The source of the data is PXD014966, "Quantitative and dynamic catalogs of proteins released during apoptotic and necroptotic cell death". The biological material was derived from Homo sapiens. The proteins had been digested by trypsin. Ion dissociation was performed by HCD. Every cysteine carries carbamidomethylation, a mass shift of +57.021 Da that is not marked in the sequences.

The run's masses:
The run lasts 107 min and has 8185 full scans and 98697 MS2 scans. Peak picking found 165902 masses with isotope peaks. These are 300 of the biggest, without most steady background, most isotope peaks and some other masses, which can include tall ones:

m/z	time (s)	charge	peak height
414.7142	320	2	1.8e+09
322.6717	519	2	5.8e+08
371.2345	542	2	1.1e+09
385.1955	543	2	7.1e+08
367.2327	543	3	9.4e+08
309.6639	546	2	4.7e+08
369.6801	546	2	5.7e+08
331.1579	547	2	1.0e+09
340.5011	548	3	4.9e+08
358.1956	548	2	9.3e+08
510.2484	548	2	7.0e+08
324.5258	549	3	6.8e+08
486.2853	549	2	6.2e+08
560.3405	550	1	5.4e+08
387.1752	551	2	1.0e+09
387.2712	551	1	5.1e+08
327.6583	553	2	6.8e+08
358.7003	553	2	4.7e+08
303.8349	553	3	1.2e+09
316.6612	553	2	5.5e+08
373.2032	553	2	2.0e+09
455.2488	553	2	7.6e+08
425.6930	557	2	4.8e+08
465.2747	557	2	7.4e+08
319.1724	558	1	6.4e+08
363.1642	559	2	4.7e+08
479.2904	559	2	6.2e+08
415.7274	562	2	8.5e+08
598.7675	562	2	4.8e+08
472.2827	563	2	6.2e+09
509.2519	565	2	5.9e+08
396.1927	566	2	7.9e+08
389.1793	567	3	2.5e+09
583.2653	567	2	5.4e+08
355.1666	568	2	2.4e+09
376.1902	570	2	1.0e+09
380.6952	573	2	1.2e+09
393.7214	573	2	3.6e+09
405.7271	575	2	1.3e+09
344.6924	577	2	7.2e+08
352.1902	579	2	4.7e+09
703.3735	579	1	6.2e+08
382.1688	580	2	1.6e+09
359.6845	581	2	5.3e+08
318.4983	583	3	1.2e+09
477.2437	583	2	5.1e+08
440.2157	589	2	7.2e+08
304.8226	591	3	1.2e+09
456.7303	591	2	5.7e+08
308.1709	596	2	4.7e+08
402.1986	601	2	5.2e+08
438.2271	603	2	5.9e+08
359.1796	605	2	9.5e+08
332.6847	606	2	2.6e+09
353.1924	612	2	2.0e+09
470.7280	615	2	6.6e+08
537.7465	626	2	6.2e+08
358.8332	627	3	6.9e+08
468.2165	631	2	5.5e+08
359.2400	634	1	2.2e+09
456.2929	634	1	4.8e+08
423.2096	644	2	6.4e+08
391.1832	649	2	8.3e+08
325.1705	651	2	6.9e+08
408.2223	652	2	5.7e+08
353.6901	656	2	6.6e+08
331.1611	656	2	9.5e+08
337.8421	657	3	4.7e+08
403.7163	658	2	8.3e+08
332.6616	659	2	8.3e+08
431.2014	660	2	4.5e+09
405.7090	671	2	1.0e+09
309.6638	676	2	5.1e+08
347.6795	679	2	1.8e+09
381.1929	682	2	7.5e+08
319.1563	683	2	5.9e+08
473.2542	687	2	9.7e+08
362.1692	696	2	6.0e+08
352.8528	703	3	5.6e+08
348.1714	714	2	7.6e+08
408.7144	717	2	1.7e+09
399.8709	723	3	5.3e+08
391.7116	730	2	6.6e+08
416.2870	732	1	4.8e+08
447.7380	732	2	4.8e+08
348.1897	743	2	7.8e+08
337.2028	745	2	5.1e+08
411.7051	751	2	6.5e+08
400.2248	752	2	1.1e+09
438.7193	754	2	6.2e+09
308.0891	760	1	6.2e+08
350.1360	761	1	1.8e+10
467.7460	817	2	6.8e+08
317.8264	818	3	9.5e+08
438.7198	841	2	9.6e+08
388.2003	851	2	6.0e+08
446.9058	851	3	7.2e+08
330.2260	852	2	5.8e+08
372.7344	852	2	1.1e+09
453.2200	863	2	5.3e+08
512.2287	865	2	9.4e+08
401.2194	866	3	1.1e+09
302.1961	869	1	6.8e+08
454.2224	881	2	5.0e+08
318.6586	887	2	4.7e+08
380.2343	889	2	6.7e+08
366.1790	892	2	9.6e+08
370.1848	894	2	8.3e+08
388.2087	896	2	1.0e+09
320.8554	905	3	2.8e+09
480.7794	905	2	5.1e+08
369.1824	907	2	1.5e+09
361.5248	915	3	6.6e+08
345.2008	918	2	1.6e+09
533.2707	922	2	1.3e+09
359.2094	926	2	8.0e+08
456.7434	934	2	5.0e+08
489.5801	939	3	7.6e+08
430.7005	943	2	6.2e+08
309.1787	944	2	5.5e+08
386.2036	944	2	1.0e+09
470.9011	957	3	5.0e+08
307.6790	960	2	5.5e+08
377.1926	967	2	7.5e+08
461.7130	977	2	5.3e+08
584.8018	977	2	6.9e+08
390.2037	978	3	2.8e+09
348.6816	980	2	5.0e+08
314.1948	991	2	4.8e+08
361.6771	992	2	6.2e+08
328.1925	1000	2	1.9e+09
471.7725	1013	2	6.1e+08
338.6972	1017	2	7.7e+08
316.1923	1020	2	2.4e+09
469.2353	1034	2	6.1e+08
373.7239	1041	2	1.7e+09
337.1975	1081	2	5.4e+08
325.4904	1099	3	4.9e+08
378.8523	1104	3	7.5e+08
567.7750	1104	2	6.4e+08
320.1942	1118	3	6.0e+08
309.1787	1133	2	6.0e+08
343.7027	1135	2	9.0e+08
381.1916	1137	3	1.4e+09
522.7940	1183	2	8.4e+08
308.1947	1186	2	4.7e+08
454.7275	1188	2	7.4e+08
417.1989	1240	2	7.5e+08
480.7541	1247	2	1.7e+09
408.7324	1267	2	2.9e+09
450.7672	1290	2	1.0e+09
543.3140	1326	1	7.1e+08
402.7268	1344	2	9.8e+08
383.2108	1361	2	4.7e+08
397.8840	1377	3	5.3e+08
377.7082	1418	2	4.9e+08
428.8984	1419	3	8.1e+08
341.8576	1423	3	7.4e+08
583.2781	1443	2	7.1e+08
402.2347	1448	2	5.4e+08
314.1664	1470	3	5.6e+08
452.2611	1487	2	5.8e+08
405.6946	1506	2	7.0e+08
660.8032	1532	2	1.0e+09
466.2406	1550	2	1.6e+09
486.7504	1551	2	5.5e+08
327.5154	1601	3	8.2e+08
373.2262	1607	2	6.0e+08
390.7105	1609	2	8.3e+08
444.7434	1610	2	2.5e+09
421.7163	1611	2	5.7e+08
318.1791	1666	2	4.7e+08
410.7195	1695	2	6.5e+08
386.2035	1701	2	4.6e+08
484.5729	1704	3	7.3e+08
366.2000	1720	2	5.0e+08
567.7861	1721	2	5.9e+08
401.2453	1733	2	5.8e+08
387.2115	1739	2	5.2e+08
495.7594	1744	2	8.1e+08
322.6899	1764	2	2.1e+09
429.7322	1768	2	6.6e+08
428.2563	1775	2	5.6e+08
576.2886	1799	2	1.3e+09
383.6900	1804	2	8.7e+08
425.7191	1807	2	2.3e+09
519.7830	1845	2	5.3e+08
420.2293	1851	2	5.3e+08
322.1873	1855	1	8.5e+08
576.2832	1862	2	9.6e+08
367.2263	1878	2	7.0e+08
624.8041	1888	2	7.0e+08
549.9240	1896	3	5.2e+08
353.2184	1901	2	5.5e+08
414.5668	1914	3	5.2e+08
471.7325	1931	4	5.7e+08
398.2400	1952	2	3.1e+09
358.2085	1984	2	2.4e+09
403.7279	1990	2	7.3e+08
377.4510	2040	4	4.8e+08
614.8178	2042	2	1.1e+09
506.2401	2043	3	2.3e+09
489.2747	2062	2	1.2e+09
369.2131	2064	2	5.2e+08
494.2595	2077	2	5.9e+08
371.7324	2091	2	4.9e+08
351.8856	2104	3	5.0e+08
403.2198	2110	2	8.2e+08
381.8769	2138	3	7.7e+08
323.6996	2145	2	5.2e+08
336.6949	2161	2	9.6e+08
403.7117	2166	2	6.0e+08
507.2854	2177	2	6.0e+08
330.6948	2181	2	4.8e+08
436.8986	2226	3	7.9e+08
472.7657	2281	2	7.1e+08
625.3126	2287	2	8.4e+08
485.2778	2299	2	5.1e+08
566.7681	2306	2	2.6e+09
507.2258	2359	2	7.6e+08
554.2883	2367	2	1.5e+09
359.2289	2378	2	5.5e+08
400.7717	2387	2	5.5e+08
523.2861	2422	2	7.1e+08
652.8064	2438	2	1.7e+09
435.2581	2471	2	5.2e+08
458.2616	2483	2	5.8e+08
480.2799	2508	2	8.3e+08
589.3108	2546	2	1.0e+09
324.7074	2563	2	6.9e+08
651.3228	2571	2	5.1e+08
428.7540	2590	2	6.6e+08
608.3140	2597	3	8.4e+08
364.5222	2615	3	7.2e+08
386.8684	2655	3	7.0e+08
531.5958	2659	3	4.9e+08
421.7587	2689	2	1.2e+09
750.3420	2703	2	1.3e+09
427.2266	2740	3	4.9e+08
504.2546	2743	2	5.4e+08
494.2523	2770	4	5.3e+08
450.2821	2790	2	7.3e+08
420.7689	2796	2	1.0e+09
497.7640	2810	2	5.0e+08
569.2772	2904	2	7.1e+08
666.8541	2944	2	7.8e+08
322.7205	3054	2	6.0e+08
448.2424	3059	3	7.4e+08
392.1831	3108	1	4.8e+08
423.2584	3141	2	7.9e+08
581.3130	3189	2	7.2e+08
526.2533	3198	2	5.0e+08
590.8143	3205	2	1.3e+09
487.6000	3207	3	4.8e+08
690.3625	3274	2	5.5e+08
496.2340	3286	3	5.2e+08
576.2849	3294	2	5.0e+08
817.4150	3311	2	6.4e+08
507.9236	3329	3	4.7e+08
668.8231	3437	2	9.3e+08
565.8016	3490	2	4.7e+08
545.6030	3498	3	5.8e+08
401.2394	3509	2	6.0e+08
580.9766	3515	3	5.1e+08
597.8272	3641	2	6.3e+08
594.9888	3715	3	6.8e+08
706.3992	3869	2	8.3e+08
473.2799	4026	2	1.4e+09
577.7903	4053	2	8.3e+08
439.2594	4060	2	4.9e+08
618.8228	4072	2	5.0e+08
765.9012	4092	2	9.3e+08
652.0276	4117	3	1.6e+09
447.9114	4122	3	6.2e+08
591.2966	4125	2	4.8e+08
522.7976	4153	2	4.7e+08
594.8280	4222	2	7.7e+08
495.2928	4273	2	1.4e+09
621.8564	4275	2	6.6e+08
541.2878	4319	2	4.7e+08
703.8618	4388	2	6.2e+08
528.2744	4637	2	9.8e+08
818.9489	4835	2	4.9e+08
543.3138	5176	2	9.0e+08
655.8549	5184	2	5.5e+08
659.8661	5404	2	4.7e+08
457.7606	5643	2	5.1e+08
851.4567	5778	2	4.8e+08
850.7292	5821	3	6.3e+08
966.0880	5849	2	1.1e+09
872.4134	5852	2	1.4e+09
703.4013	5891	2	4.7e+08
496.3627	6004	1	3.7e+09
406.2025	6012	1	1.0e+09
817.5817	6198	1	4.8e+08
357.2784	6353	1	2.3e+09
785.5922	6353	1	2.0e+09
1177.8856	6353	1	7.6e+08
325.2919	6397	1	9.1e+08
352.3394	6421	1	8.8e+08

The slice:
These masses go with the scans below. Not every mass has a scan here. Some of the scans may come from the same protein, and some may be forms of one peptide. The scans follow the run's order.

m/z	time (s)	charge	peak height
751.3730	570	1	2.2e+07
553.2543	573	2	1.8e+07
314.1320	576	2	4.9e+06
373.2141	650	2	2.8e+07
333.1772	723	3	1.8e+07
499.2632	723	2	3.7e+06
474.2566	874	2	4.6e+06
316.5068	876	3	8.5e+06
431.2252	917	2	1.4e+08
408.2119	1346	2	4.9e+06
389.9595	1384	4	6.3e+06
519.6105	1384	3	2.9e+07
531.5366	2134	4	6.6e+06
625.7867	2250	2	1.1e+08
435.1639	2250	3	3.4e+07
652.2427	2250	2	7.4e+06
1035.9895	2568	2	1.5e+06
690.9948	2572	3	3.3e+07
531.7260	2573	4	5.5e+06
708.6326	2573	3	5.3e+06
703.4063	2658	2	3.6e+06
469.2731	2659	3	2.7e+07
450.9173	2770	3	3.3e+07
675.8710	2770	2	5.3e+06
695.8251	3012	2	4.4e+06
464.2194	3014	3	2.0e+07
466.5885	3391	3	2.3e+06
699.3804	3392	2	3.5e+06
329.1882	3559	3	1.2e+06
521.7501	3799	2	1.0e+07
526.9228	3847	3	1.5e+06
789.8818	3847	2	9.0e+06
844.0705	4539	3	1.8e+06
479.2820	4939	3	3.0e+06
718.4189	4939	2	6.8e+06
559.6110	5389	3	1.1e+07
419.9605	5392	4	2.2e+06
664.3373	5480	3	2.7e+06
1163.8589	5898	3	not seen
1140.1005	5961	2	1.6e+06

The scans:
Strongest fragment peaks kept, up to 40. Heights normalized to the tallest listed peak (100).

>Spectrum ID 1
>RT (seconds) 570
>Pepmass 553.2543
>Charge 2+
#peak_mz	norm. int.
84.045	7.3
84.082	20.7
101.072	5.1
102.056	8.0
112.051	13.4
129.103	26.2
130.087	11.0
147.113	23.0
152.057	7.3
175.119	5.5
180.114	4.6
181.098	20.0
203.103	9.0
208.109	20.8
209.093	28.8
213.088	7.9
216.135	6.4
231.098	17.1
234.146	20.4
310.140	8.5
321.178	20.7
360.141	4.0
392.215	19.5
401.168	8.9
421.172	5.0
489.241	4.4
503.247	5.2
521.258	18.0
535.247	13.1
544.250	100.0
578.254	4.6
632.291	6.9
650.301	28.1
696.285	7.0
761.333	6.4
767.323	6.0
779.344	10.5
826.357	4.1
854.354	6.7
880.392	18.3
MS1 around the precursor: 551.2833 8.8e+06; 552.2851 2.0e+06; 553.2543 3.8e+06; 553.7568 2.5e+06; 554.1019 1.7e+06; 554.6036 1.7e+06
Best hit: QPTEEEASSK (99%)
Annotation:
Imm-E-H2O: 84.045
Imm-K-NH3: 84.082
a1: 101.072
Imm-E: 102.056
y1-H2O: 129.103
y1-NH3: 130.087
y1: 147.113
TE-CO internal: 203.103
b2-H2O: 208.109
b2-NH3: 209.093
TE-H2O internal: 213.088
y2-H2O: 216.135
TE internal: 231.098
y2: 234.146
b3-NH3: 310.140
y3: 321.178
TEE internal: 360.141
y4: 392.215
y5-H2O: 503.247
y5: 521.258
prec-H2O²⁺: 544.250
y6-H2O: 632.291
y6: 650.301
b6-H2O: 696.285
y7-H2O: 761.333
b7-H2O: 767.323
y7: 779.344
b8-H2O: 854.354
y8: 880.392

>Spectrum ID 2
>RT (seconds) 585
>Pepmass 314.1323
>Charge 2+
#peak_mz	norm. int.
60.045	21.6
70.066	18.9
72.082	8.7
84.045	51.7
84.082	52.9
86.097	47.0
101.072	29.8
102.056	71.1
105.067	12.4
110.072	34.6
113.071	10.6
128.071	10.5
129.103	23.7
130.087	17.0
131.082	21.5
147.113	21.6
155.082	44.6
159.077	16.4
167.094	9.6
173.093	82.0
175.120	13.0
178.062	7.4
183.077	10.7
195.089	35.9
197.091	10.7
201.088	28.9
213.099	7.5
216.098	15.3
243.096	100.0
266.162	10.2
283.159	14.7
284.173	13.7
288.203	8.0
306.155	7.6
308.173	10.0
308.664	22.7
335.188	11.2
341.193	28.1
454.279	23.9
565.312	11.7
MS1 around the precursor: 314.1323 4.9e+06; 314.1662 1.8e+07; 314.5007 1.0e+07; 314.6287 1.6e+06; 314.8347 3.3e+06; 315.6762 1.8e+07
Best hit: no confident match

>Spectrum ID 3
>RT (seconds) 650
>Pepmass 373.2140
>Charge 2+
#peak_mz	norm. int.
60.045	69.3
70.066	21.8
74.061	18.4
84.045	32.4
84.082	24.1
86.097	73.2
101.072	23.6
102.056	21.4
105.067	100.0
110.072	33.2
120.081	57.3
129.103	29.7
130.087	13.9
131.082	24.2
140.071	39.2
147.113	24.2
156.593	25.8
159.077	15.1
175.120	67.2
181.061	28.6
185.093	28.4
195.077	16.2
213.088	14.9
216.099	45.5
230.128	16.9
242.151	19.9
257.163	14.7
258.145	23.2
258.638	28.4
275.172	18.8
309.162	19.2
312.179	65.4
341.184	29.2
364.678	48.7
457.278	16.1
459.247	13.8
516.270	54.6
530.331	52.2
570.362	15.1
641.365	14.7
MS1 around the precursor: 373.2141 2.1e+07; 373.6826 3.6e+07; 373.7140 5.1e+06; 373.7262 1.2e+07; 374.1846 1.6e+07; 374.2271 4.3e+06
Best hit: SQAALQK (98%)
Annotation:
a1: 60.045
Imm-Q-NH3: 84.045
Imm-K-NH3: 84.082
Imm-L/I: 86.097
Imm-Q: 101.072
y1-H2O: 129.103
y1-NH3: 130.087
y1: 147.113
b2: 216.099
y2-NH3: 258.145
y2: 275.172
y5: 530.331
y6-NH3: 641.365

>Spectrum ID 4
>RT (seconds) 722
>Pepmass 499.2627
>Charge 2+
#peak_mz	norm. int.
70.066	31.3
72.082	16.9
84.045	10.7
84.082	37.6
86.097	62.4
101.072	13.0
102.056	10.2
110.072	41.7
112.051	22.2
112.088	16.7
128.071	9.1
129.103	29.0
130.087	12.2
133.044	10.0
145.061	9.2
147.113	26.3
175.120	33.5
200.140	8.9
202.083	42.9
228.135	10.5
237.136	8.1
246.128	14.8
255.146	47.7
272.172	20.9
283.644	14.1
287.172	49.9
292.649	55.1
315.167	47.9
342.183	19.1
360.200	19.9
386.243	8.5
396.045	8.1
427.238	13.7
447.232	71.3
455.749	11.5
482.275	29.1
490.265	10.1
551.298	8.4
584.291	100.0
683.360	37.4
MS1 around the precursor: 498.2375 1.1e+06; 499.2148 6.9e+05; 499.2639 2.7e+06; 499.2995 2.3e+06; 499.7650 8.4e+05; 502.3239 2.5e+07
Best hit: SGGLVHSGGAR (99%)
Annotation:
Imm-V: 72.082
Imm-L/I: 86.097
Imm-H: 110.072
Imm-R-NH3: 112.088
b2: 145.061
y1: 175.120
b3: 202.083
GGL internal: 228.135
VH internal: 237.136
y6-H2O²⁺: 283.644
a4: 287.172
y6²⁺: 292.649
b4: 315.167
y7²⁺: 342.183
y4: 360.200
y9²⁺: 427.238
y5: 447.232
y10²⁺: 455.749
b6: 551.298
y6: 584.291
y7: 683.360

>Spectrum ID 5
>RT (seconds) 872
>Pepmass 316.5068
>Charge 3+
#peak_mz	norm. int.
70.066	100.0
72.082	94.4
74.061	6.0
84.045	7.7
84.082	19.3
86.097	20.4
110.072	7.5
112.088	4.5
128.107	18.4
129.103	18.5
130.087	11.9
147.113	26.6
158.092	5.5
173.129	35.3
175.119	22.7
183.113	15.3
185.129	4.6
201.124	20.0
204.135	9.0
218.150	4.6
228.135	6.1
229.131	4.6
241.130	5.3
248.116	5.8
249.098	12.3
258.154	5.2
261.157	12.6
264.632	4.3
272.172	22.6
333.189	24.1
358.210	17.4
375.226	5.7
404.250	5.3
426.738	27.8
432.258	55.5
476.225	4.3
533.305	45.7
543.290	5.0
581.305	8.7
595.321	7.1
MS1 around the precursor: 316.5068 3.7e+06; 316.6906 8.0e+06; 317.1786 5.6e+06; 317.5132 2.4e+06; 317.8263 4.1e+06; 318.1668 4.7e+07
Best hit: QHLNPPGGK (99%)
Annotation:
Imm-P: 70.066
y1²⁺: 74.061
Imm-Q-NH3: 84.045
Imm-K-NH3: 84.082
Imm-L/I: 86.097
Imm-H: 110.072
y1-H2O: 129.103
y1-NH3: 130.087
y1: 147.113
y2: 204.135
y5²⁺: 228.135
b2-H2O: 248.116
b2-NH3: 249.098
y3: 261.157
y7-NH3²⁺: 333.189
y4: 358.210
b4-NH3: 476.225

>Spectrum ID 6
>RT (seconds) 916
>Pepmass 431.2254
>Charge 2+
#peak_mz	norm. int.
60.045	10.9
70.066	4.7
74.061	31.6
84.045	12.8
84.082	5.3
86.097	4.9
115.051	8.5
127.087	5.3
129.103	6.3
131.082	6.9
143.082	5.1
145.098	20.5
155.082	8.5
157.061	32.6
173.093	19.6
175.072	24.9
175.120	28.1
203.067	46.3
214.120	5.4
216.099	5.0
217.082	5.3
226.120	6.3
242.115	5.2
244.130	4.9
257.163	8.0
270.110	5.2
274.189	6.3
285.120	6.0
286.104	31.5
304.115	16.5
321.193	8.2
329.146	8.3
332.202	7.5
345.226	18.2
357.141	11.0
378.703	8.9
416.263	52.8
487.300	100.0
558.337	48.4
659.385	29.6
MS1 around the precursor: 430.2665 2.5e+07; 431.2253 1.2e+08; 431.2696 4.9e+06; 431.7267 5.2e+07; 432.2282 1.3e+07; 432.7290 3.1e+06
Best hit: SDTAAAAVR (99%)
Annotation:
a1: 60.045
Imm-T: 74.061
AA internal: 143.082
TA-CO internal: 145.098
TA-H2O internal: 155.082
TA internal: 173.093
a2: 175.072
y1: 175.120
b2: 203.067
AAA internal: 214.120
DT internal: 217.082
TAA-H2O internal: 226.120
TAA internal: 244.130
y2-NH3: 257.163
y2: 274.189
b3-H2O: 286.104
b3: 304.115
y7-H2O²⁺: 321.193
y3: 345.226
b4-H2O: 357.141
y8-H2O²⁺: 378.703
y4: 416.263
y5: 487.300
y6: 558.337
y7: 659.385

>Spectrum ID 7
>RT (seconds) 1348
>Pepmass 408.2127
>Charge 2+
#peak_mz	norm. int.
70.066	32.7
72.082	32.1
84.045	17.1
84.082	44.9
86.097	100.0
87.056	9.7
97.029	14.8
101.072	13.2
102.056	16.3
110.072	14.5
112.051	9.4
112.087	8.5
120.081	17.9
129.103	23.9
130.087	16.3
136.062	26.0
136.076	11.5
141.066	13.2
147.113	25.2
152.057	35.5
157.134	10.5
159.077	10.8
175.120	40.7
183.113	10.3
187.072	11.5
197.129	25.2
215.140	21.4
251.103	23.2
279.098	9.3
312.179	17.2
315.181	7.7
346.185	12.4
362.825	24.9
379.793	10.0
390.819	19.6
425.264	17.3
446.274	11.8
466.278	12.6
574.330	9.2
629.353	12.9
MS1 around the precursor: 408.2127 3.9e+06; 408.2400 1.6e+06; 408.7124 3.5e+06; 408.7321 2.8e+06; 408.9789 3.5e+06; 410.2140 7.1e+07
Best hit: ADGFIHR (98%)
Annotation:
Imm-L/I: 86.097
Imm-H: 110.072
Imm-R-NH3: 112.087
Imm-F: 120.081
a2: 159.077
y1: 175.120
b2: 187.072
y2: 312.179
y5²⁺: 315.181
y3: 425.264
y5: 629.353

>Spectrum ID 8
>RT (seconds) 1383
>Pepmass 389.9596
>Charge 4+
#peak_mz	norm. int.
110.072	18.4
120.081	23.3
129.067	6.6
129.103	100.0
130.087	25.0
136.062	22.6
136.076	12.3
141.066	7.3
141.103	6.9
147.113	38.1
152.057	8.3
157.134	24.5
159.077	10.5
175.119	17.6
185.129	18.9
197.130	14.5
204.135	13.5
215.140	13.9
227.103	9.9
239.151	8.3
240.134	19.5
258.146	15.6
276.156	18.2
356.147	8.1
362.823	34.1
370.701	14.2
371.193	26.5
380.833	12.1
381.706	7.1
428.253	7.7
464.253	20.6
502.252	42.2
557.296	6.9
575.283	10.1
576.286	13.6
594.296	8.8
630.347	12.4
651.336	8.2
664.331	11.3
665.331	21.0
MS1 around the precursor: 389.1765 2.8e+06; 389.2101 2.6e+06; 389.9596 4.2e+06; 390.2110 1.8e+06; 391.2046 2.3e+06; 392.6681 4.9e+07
Best hit: KIGEEEIQKPEEK (99%)
Annotation:
y1-H2O: 129.103
y1-NH3: 130.087
b3-H2O²⁺: 141.103
y1: 147.113
y2-H2O: 258.146
y2: 276.156
PEE internal: 356.147
y6-H2O²⁺: 370.701
y6-NH3²⁺: 371.193
b4: 428.253
y4: 502.252
b5: 557.296
y5: 630.347

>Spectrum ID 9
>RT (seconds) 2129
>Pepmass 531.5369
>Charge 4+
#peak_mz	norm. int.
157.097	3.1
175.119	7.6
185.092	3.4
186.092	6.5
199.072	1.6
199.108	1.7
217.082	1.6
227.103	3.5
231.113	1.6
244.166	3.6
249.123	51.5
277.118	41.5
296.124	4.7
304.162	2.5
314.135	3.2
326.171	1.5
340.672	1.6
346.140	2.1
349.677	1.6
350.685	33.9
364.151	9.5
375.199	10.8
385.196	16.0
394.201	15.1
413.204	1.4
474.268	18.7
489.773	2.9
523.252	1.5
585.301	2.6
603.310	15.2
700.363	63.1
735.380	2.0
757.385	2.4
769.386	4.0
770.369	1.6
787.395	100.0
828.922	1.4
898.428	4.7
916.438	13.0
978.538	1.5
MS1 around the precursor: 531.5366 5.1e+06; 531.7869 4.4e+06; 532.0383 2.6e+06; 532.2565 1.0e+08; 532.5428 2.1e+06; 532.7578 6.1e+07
Best hit: KPLQPDELSHPARPPSEPK (60%)
Annotation:
y2: 244.166
y9²⁺: 489.773
y15²⁺: 828.922
y9: 978.538
Probable second peptide in the scan: FESPEVAER [z=2] - y1 175.119, b2 277.118, y2 304.162, b3 364.151, y3 375.199, y4 474.268, y5 603.310, y6 700.363, y7 787.395, y8 916.438

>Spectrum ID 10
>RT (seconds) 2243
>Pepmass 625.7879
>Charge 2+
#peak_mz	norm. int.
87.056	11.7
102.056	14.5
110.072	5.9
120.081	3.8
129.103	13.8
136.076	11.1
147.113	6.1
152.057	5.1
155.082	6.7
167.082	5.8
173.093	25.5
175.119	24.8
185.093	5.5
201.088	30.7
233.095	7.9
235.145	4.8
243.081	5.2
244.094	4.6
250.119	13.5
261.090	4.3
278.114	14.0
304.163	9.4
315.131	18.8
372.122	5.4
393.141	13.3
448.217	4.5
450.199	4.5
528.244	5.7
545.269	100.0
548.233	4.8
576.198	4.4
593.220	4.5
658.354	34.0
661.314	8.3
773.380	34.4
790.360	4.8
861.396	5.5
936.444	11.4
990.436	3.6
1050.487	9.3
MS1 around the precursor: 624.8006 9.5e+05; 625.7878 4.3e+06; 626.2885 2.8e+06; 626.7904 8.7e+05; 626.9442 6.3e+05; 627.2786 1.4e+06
Best hit: AENYDIPSADR (99%)
Annotation:
Imm-N: 87.056
Imm-E: 102.056
Imm-Y: 136.076
PS-H2O internal: 167.082
a2: 173.093
y1: 175.119
PS internal: 185.093
b2: 201.088
EN internal: 244.094
NY-CO internal: 250.119
NY internal: 278.114
b3: 315.131
NYD internal: 393.141
y4: 448.217
y5-NH3: 528.244
y5: 545.269
b5-NH3: 576.198
b5: 593.220
y6: 658.354
y7: 773.380
y8: 936.444
y9: 1050.487

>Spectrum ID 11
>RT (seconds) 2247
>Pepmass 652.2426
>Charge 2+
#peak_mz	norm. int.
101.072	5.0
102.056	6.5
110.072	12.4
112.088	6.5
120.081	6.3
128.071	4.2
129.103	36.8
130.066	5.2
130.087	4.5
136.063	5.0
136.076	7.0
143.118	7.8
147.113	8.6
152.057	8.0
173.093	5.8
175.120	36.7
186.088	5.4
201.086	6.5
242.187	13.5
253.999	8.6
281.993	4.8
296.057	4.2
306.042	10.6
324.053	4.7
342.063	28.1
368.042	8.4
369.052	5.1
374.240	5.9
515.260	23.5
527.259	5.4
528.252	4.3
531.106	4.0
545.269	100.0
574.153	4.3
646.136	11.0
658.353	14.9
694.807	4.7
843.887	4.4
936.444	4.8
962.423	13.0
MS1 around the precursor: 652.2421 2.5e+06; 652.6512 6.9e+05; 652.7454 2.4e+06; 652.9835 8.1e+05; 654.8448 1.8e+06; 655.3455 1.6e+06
Relative to scan 10, the neutral mass is about 52.91 Da heavier. Shared peaks include that scan's y1, y5, y6 and y8. Shifted by that mass: that scan's b2 to 253.999, b3 to 368.042, b5 to 646.136.
Best hit: AENYDIPSADR with an iron(III) ion in place of three protons (+52.911 Da); the site is not settled (90%)
Annotation:
Imm-R-NH3: 112.088
Imm-Y: 136.076
y1: 175.120
b2: 253.999
b3: 368.042
y5-H2O: 527.259
b4: 531.106
y5: 545.269
b5: 646.136
y6: 658.353
y8: 936.444

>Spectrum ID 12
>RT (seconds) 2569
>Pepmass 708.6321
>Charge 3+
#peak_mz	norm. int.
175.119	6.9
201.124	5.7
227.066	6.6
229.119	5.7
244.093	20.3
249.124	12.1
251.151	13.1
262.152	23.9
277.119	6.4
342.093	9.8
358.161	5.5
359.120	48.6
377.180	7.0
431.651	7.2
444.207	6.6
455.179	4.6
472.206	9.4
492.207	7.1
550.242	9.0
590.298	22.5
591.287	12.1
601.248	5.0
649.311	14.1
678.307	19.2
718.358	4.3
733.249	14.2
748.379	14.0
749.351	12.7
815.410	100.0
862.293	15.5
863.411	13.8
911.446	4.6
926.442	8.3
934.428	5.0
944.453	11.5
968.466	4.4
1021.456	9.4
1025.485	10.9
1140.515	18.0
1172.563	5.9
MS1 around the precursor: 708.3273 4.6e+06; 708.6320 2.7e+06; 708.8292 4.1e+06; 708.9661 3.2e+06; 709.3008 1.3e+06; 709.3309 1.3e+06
Best hit: IHVSDQELQSANASVDDSR + an iron(III) ion in place of three protons (+52.911 Da) (site open) (90%)
Annotation:
y1: 175.119
b2: 251.151
y2: 262.152
y3: 377.180
b7²⁺: 431.651
y4: 492.207
y6: 678.307
b6: 733.249
y7: 749.351
b7: 862.293
y9: 934.428
y10: 1021.456

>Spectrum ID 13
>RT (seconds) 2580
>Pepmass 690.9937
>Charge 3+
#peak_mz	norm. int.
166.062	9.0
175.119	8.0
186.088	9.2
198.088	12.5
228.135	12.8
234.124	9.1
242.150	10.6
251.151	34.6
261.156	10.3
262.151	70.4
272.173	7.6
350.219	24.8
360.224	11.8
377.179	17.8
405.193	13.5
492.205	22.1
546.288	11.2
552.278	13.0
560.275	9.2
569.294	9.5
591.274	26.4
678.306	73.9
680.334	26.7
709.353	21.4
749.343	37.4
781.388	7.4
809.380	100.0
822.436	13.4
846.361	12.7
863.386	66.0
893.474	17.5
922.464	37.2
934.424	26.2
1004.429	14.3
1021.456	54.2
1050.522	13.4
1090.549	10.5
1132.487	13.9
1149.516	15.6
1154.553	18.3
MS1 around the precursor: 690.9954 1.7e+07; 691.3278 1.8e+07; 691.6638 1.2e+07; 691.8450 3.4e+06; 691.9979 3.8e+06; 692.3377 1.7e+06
Compared with scan 12, this peptide measures about 52.92 Da lighter. Shared peaks include scan 12's y1, y2, y3, y4, y6, y7, y9 and y10. Moved by the same mass, divided by the ion's charge: scan 12's b6 to 680.334, b7 to 809.380, b7²⁺ to 405.193.
Best hit: IHVSDQELQSANASVDDSR (99%)
Annotation:
y1: 175.119
AN internal: 186.088
LQ internal: 242.150
b2: 251.151
y2: 262.151
b3: 350.219
y3: 377.179
b7²⁺: 405.193
y4: 492.205
b5: 552.278
b10-H2O²⁺: 560.275
y5: 591.274
y6: 678.306
b6: 680.334
y7: 749.343
b15-H2O²⁺: 781.388
b7: 809.380
y8-NH3: 846.361
y8: 863.386
b8: 922.464
y9: 934.424
y10-NH3: 1004.429
y10: 1021.456
b9: 1050.522
y11-NH3: 1132.487
y11: 1149.516

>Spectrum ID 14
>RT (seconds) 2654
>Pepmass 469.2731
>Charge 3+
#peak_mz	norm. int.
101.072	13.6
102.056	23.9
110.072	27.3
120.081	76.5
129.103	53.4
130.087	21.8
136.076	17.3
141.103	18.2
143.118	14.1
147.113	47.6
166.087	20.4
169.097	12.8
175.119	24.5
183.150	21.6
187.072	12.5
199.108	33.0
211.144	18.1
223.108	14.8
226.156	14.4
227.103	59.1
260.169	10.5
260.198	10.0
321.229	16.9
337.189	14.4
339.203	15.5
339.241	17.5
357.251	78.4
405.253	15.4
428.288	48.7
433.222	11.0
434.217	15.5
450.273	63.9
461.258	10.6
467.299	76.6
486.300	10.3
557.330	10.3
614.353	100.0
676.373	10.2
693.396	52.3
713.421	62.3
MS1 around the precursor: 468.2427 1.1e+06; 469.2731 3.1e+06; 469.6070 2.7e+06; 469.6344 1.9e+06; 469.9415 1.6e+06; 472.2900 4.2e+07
Best hit: KPLQPEVGEAPLK (99%)
Annotation:
Imm-Q: 101.072
Imm-E: 102.056
y1-H2O: 129.103
y1-NH3: 130.087
AP-CO internal: 141.103
y1: 147.113
AP internal: 169.097
PL-CO internal: 183.150
GE internal: 187.072
PE-CO internal: 199.108
PL internal: 211.144
b2: 226.156
PE internal: 227.103
y2: 260.198
b3-H2O: 321.229
PLQ internal: 339.203
b3: 339.241
y3: 357.251
y4: 428.288
b4-NH3: 450.273
y9-H2O²⁺: 461.258
b4: 467.299
y5: 557.330
y6: 614.353
b6-NH3: 676.373
b6: 693.396
y7: 713.421

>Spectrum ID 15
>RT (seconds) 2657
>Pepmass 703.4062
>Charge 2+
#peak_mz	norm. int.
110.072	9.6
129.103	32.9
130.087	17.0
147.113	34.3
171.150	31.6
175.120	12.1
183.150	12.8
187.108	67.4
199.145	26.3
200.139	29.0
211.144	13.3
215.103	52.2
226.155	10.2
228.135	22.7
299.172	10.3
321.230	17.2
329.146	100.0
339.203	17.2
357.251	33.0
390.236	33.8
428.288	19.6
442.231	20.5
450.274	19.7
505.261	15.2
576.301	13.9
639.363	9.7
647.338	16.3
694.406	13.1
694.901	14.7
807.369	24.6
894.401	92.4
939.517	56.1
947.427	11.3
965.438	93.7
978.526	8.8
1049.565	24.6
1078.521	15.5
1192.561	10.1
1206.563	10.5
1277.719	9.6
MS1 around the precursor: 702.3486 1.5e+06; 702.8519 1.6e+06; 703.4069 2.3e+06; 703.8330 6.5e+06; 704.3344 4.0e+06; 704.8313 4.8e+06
The same neutral mass as scan 14, in a different charge state and at about the same time. Recurring here: scan 14's b2, y1, y3 and y4.
Best hit: KPLQPEVGEAPLK (99%)
Annotation:
y1-H2O: 129.103
y1-NH3: 130.087
y1: 147.113
b2: 226.155
b3-H2O: 321.230
PLQ internal: 339.203
y3: 357.251
y4: 428.288
b4-NH3: 450.274
y12²⁺: 639.363
prec-H2O²⁺: 694.406
prec-NH3²⁺: 694.901
y9: 939.517
b9: 978.526
b10: 1049.565
y12: 1277.719

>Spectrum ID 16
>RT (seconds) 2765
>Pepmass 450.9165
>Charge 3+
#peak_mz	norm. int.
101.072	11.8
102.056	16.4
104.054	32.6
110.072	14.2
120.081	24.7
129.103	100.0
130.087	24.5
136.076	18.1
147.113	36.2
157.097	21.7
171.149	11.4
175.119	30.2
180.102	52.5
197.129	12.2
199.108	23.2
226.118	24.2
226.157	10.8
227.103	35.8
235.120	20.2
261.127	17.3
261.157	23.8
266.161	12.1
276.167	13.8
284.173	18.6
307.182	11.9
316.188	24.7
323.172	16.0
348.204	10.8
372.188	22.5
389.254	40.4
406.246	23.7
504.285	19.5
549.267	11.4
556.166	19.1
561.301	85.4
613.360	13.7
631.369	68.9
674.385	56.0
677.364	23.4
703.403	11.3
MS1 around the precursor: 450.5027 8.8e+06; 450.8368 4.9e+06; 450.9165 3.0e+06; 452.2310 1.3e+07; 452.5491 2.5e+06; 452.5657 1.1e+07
Best hit: KPPQPELGDLTR (99%)
Annotation:
Imm-Q: 101.072
Imm-E: 102.056
y1: 175.119
b2: 226.157
y2: 276.167
PPQ internal: 323.172
y3: 389.254
PPQPE internal: 549.267
y5: 561.301
y6: 674.385
b6: 677.364

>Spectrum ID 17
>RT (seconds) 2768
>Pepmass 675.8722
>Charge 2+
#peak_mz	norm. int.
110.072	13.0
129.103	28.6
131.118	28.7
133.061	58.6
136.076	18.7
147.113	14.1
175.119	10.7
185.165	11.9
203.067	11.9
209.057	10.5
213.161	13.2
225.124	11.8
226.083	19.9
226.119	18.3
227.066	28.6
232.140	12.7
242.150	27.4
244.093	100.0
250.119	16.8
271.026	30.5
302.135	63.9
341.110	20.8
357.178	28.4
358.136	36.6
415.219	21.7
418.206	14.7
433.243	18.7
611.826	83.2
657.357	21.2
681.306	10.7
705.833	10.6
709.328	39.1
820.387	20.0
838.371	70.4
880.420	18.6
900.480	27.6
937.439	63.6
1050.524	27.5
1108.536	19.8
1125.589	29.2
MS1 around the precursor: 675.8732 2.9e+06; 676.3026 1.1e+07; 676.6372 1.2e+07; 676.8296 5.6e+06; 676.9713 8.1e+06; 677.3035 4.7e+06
Best hit: KPPQPELGDLTR (90%)
Annotation:
y1: 175.119
y11²⁺: 611.826
y6-NH3: 657.357
y8: 900.480
y10: 1125.589
Probable second peptide in the scan: SDVLVEYQGEGR [z=2] - b2 203.067, y2 232.140, b3 302.135, b4 415.219, y4 418.206, y6 709.328, y7 838.371, y8 937.439, y9 1050.524

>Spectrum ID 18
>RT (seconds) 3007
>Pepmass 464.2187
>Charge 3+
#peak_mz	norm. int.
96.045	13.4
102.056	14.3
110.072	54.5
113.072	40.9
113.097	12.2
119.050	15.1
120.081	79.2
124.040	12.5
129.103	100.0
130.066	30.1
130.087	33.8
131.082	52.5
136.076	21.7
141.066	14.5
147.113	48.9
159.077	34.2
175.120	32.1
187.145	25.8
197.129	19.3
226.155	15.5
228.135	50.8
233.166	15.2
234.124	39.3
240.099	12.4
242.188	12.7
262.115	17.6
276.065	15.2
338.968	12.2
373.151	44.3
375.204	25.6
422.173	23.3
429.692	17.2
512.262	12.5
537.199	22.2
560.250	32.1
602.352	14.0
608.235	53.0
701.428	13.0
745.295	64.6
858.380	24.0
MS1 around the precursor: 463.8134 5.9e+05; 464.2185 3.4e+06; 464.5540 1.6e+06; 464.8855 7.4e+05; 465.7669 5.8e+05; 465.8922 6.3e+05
Best hit: GTINFLHADCDK (99%)
Annotation:
Imm-H: 110.072
Imm-F: 120.081
y1-H2O: 129.103
y1-NH3: 130.087
a2: 131.082
b2-H2O: 141.066
y1: 147.113
b2: 159.077
IN internal: 228.135
DC internal: 276.065
y6²⁺: 373.151
INF internal: 375.204
y3: 422.173
y7²⁺: 429.692
NFLH internal: 512.262
y4: 537.199
y9²⁺: 560.250
y5: 608.235
y6: 745.295
y7: 858.380

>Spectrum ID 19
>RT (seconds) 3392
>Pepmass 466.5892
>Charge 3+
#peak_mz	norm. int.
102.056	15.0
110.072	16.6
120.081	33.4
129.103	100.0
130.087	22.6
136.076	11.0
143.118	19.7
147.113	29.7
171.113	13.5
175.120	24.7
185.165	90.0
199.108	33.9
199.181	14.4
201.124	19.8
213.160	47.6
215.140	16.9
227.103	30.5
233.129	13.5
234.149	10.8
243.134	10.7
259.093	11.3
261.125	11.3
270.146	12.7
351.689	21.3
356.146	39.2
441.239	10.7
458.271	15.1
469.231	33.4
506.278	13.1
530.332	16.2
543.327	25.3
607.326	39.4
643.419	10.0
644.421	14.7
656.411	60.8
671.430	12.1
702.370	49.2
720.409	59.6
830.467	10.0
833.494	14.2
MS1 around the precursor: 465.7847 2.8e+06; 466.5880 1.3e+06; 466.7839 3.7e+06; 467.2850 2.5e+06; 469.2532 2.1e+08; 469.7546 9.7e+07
Best hit: PEELVKPEELSK (99%)
Annotation:
Imm-E: 102.056
y1-H2O: 129.103
y1-NH3: 130.087
y1: 147.113
a2: 199.108
b2: 227.103
y2: 234.149
y6²⁺: 351.689
b3: 356.146
a4: 441.239
b4: 469.231
y6: 702.370
y7: 830.467

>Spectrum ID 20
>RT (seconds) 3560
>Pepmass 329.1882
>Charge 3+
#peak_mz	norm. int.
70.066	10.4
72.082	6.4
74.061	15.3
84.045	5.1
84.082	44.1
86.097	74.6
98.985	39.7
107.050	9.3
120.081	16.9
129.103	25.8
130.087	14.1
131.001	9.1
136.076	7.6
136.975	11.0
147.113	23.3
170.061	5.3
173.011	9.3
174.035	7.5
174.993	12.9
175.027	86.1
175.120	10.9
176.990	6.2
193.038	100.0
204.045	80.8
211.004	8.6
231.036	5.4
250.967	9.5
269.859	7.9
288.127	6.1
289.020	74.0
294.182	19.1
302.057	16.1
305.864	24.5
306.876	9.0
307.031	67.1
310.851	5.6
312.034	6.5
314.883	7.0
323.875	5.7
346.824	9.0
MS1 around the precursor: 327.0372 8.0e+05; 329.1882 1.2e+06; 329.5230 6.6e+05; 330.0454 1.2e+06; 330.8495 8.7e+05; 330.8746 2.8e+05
Best hit: KWYTIFK (80%)
Annotation:
y1²⁺: 74.061
Imm-K-NH3: 84.082
Imm-L/I: 86.097
Imm-F: 120.081
y1-H2O: 129.103
y1-NH3: 130.087
Imm-Y: 136.076
y1: 147.113
y2: 294.182

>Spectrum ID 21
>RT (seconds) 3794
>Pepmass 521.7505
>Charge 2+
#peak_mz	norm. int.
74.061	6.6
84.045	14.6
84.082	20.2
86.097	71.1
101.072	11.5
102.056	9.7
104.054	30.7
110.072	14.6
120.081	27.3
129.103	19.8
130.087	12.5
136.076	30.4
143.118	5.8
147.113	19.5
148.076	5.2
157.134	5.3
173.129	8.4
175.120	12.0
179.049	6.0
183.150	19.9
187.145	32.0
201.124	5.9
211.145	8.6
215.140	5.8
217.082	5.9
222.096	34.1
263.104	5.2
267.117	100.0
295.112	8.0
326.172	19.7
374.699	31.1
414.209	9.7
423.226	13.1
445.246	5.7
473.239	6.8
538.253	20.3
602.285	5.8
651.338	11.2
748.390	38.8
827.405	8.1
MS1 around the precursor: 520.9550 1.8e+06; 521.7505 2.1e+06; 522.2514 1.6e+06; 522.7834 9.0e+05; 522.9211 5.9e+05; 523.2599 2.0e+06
Best hit: MYPIDFEK (99%)
Annotation:
Imm-E-H2O: 84.045
Imm-K-NH3: 84.082
Imm-L/I: 86.097
Imm-E: 102.056
Imm-M: 104.054
Imm-F: 120.081
y1-H2O: 129.103
y1-NH3: 130.087
Imm-Y: 136.076
y1: 147.113
PI-CO internal: 183.150
PI internal: 211.145
DF internal: 263.104
a2: 267.117
b2: 295.112
y5²⁺: 326.172
y6²⁺: 374.699
y3: 423.226
PIDF internal: 473.239
y4: 538.253
PIDFE internal: 602.285
y5: 651.338
y6: 748.390

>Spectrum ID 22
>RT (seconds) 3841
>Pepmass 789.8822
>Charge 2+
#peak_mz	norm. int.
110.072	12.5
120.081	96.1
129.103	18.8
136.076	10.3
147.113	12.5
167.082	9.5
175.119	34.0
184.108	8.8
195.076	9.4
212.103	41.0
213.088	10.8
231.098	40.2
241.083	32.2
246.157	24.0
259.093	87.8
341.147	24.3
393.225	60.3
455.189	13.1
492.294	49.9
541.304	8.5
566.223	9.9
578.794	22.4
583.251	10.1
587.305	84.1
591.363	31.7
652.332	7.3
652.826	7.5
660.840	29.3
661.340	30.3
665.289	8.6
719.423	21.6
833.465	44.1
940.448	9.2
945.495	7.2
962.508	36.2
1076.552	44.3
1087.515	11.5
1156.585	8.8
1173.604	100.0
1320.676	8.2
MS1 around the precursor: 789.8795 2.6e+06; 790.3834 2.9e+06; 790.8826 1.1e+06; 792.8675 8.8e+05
Best hit: EEFPNENQVVFAR (99%)
Annotation:
Imm-F: 120.081
y1: 175.119
PN-CO internal: 184.108
PN internal: 212.103
a2: 231.098
b2-H2O: 241.083
y2: 246.157
b2: 259.093
PNE internal: 341.147
y3: 393.225
PNEN internal: 455.189
y4: 492.294
y10-NH3²⁺: 578.794
PNENQ internal: 583.251
y10²⁺: 587.305
y5: 591.363
y11-NH3²⁺: 652.332
y11²⁺: 660.840
y11²⁺ iso1: 661.340
y6: 719.423
y7: 833.465
y8: 962.508
y9: 1076.552
y10-NH3: 1156.585
y10: 1173.604
y11: 1320.676

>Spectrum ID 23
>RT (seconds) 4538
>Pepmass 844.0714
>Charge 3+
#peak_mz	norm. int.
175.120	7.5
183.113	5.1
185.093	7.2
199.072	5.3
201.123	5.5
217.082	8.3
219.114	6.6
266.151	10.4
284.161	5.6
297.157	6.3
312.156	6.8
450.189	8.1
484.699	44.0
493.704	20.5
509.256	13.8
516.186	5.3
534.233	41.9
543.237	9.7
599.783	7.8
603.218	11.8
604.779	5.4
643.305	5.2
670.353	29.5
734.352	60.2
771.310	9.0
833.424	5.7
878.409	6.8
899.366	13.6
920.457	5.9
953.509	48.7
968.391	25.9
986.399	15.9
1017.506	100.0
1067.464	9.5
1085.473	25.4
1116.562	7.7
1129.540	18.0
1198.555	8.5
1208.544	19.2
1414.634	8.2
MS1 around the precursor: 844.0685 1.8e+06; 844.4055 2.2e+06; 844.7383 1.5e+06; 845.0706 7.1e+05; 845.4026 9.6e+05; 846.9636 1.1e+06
Best hit: PGSNCSPAQSVLSEVPSVPTNGM(ox)AK (98%)
Annotation:
SP internal: 185.093
SE-H2O internal: 199.072
y2-NH3: 201.123
SE internal: 217.082
VPS-H2O internal: 266.151
VPS internal: 284.161
PAQ internal: 297.157
y10²⁺: 509.256
b5: 516.186
b6: 603.218
y7-CH4SO: 670.353
y7: 734.352
b8: 771.310
y8: 833.424
b9: 899.366
y9: 920.457
y10-CH4SO: 953.509
b10-H2O: 968.391
b10: 986.399
y10: 1017.506
b11-H2O: 1067.464
b11: 1085.473
y11: 1116.562
b12: 1198.555
y24-NH3²⁺: 1208.544
b14: 1414.634

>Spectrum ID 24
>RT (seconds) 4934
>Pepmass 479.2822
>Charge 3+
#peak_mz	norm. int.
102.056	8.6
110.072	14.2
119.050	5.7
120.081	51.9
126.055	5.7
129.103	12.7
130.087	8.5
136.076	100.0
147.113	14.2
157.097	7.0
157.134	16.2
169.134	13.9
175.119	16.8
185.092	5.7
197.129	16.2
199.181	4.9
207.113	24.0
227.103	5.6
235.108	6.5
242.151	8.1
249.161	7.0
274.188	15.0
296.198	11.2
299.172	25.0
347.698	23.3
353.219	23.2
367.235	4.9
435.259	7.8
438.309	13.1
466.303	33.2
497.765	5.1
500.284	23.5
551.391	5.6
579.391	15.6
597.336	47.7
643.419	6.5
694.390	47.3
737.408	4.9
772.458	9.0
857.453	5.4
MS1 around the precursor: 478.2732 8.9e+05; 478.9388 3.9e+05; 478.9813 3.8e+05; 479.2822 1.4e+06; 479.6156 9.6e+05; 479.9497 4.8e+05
Best hit: PVVGIIYPPPEVR (99%)
Annotation:
Imm-E: 102.056
VG-CO internal: 129.103
Imm-Y: 136.076
VG internal: 157.097
a2: 169.134
y1: 175.119
b2: 197.129
PE internal: 227.103
y2: 274.188
b3: 296.198
y5²⁺: 299.172
y6²⁺: 347.698
b4: 353.219
a5: 438.309
b5: 466.303
y4: 500.284
a6: 551.391
b6: 579.391
y5: 597.336
y6: 694.390
y7: 857.453

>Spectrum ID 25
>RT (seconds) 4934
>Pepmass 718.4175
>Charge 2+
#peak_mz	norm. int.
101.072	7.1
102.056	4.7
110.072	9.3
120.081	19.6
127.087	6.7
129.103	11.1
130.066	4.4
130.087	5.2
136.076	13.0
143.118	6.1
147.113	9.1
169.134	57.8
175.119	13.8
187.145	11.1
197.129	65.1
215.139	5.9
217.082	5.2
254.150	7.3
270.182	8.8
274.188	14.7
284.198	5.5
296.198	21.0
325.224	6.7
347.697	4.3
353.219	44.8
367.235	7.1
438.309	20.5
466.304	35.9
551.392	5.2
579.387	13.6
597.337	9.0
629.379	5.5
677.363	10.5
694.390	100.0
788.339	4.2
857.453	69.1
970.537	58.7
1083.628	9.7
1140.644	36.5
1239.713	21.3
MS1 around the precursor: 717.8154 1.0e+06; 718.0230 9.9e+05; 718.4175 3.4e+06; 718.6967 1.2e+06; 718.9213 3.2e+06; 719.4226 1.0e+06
Same neutral mass as scan 24, in a different charge state and at about the same time. Shared peaks include scan 24's b5, b6, y1, y2, y5, y6, y6²⁺ and y7.
Best hit: PVVGIIYPPPEVR (99%)
Annotation:
Imm-E: 102.056
Imm-Y: 136.076
a2: 169.134
y1: 175.119
b2: 197.129
VGI internal: 270.182
y2: 274.188
GII internal: 284.198
b3: 296.198
a4: 325.224
y6²⁺: 347.697
b4: 353.219
a5: 438.309
b5: 466.304
a6: 551.392
b6: 579.387
y5: 597.337
y6-NH3: 677.363
y6: 694.390
y7: 857.453
y8: 970.537
y9: 1083.628
y10: 1140.644
y11: 1239.713

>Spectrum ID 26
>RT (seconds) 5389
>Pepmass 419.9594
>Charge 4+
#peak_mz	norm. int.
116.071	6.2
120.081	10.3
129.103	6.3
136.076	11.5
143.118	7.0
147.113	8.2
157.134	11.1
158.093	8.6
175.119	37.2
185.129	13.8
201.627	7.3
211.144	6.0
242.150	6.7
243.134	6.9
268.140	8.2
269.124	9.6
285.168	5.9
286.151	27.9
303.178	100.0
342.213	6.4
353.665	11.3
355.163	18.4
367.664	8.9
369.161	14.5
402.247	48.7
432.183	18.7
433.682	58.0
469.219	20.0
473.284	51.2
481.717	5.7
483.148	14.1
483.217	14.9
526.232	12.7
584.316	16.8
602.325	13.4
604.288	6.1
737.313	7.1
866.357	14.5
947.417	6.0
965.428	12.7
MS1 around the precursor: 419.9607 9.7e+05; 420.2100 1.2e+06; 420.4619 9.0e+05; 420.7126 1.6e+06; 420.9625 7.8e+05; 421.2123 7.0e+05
Best hit: LAGTQPLEVLEAVQR, carrying an iron(III) ion in place of three protons (+52.911 Da) at an undetermined site (90%)
Annotation:
a2: 157.134
y1-NH3: 158.093
y1: 175.119
b2: 185.129
y3²⁺: 201.627
PL internal: 211.144
b3: 242.150
LE internal: 243.134
y2-H2O: 285.168
y2-NH3: 286.151
y2: 303.178
y3: 402.247
y4: 473.284
y5-H2O: 584.316
y5: 602.325

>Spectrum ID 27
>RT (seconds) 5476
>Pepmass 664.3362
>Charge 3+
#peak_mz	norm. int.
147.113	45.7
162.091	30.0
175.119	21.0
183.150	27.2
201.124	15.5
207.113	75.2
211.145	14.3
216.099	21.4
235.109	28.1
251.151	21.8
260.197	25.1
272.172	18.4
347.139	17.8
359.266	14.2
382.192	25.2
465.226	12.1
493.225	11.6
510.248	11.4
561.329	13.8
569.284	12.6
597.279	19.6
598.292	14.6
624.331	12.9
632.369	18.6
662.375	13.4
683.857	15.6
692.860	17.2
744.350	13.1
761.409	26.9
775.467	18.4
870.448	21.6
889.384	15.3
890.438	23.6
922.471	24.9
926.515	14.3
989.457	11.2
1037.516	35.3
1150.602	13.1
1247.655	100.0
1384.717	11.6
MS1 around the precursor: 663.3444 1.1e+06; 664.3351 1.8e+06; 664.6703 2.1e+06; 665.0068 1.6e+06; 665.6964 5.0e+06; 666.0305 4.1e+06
Best hit: FSQMLHPIFEEASDVIK (99%)
Annotation:
y1: 147.113
PI-CO internal: 183.150
a2: 207.113
PI internal: 211.145
SQ internal: 216.099
b2: 235.109
LH internal: 251.151
y2: 260.197
SQM internal: 347.139
y3: 359.266
MLH internal: 382.192
QMLH internal: 510.248
y5: 561.329
y11²⁺: 624.331
y6: 632.369
y12-H2O²⁺: 683.857
y12²⁺: 692.860
b6: 744.350
y7: 761.409
y15-NH3²⁺: 870.448
y8: 890.438
y16²⁺: 922.471
y9: 1037.516
y10: 1150.602
y11: 1247.655
y12: 1384.717

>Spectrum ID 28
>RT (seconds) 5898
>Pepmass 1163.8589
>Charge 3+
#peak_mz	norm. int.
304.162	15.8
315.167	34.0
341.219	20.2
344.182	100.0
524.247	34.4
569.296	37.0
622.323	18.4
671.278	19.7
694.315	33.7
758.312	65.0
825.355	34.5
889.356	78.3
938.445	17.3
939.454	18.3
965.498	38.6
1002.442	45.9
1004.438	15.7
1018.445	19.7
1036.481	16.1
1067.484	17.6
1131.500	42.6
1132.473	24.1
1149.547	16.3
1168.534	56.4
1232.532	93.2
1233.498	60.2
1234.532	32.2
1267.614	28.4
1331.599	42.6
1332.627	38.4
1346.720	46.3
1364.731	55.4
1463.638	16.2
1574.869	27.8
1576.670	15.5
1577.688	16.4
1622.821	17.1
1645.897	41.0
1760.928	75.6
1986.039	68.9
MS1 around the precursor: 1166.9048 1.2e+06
Best hit: SNLFEDATSALVTGQSYENMVTEIMSM(ox)GYER (90%)
Annotation:
y2: 304.162
b3: 315.167
TEI internal: 344.182
y4: 524.247
y5: 671.278
y6-CH4SO: 694.315
y6: 758.312
y7-CH4SO: 825.355
y7: 889.356
y8-CH4SO: 938.445
y8-CH4SO iso1: 939.454
y8: 1002.442
b10-H2O: 1018.445
y9-CH4SO: 1067.484
b11: 1149.547
y10-CH4SO: 1168.534
y10: 1232.532
y11: 1331.599
b13-NH3: 1332.627

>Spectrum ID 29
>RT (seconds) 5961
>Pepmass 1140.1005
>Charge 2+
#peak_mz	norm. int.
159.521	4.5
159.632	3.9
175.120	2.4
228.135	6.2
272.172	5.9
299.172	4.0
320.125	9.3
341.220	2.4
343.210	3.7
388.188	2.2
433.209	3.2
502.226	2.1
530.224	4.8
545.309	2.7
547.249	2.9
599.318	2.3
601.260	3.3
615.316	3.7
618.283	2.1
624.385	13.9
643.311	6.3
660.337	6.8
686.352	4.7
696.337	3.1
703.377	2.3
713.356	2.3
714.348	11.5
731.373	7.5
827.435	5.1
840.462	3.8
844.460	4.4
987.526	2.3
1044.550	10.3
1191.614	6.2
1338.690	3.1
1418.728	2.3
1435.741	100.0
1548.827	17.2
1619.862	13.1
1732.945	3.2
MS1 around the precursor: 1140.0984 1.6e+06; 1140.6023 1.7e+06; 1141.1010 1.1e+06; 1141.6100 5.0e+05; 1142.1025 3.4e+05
Best hit: N(deam)GFLNLALPFFGFSEPLAAPR (90%)
Annotation:
y1: 175.120
LN internal: 228.135
y2: 272.172
NLA internal: 299.172
b3: 320.125
LNL internal: 341.220
y3: 343.210
b4: 433.209
b5-NH3: 530.224
b5: 547.249
y6: 624.385
b6-NH3: 643.311
b6: 660.337
a7: 703.377
b7-H2O: 713.356
b7-NH3: 714.348
b7: 731.373
b8-NH3: 827.435
y8: 840.462
b8: 844.460
y9: 987.526
y10: 1044.550
y11: 1191.614
y12: 1338.690
y13: 1435.741
y14: 1548.827
y15: 1619.862
y16: 1732.945

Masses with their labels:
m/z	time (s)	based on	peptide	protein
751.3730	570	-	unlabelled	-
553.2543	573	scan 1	QPTEEEASSK	SF3A1
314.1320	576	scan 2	unlabelled	-
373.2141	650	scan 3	SQAALQK	MICOS13 (or a close relative)
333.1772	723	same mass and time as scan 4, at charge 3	SGGLVHSGGAR	PRAM1
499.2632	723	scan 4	SGGLVHSGGAR	PRAM1
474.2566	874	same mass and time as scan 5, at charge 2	QHLNPPGGK	JPT2
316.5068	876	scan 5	QHLNPPGGK	JPT2
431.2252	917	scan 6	SDTAAAAVR	UBA1
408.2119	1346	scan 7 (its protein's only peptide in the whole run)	ADGFIHR	CLEC2A (rests on one peptide)
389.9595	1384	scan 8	KIGEEEIQKPEEK	SF3A1
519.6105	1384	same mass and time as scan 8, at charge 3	KIGEEEIQKPEEK	SF3A1
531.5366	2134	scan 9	KPLQPDELSHPARPPSEPK (uncertain)	PRAM1, if the peptide is right
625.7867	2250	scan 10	AENYDIPSADR	UBA1
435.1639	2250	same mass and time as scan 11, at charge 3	AENYDIPSADR with an iron(III) ion in place of three protons (+52.911 Da) (unlocalised)	UBA1
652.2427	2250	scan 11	AENYDIPSADR + an iron(III) ion in place of three protons (+52.911 Da) (site open)	UBA1
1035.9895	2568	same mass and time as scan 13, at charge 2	IHVSDQELQSANASVDDSR	UBA1
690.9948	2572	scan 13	IHVSDQELQSANASVDDSR	UBA1
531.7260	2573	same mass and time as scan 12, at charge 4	IHVSDQELQSANASVDDSR plus an iron(III) ion in place of three protons (+52.911 Da), site not determined	UBA1
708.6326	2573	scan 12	IHVSDQELQSANASVDDSR and an iron(III) ion in place of three protons (+52.911 Da), position not fixed by the fragments	UBA1
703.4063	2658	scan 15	KPLQPEVGEAPLK	PRAM1
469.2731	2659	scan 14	KPLQPEVGEAPLK	PRAM1
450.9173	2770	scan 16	KPPQPELGDLTR	PRAM1
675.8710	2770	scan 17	KPPQPELGDLTR	PRAM1
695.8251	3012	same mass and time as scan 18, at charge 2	GTINFLHADCDK	ERP44
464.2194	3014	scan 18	GTINFLHADCDK	ERP44
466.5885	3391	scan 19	PEELVKPEELSK	PRPF19
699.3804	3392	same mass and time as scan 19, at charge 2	PEELVKPEELSK	PRPF19
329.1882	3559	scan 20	KWYTIFK (uncertain)	UBL5, if the peptide is right
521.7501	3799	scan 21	MYPIDFEK	UBA1
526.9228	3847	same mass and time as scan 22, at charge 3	EEFPNENQVVFAR	ERP44
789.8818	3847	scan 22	EEFPNENQVVFAR	ERP44
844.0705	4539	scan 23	PGSNCSPAQSVLSEVPSVPTNGM(ox)AK	UBA1
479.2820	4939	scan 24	PVVGIIYPPPEVR	SF3A1
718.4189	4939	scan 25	PVVGIIYPPPEVR	SF3A1
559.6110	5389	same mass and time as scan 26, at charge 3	LAGTQPLEVLEAVQR with an iron(III) ion in place of three protons (+52.911 Da); the site is not settled	UBA1
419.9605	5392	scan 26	LAGTQPLEVLEAVQR with an iron(III) ion in place of three protons (+52.911 Da) (unlocalised)	UBA1
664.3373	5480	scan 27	FSQMLHPIFEEASDVIK	ERP44
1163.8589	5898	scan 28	SNLFEDATSALVTGQSYENMVTEIMSM(ox)GYER	RAD23B
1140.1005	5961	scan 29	N(deam)GFLNLALPFFGFSEPLAAPR	UBA1

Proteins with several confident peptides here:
- Scans 1, 8, 24 and 25: 3 peptides of Splicing factor 3A subunit 1 (SF3A1, Q15459). These scans cover residues 21-30, 38-50 and 487-499 of its 793 residues.
- Scans 4, 14, 15, 16 and 17: 3 peptides of PML-RARA-regulated adapter molecule 1 (PRAM1, Q96QH2). These scans cover residues 142-154, 284-295 and 420-430 of its 670 residues. Scan 9 may belong here too.
- Scans 6, 10, 11, 12, 13, 21, 23, 26 and 29: 7 peptides of Ubiquitin-like modifier-activating enzyme 1 (UBA1, P22314). These scans cover residues 19-43, 529-537, 679-693, 807-825, 844-851, 870-880 and 924-944 of its 1058 residues.
- Scans 18, 22 and 27: 3 peptides of Endoplasmic reticulum resident protein 44 (ERP44, Q9BS26). These scans cover residues 60-89 and 292-303 of its 406 residues.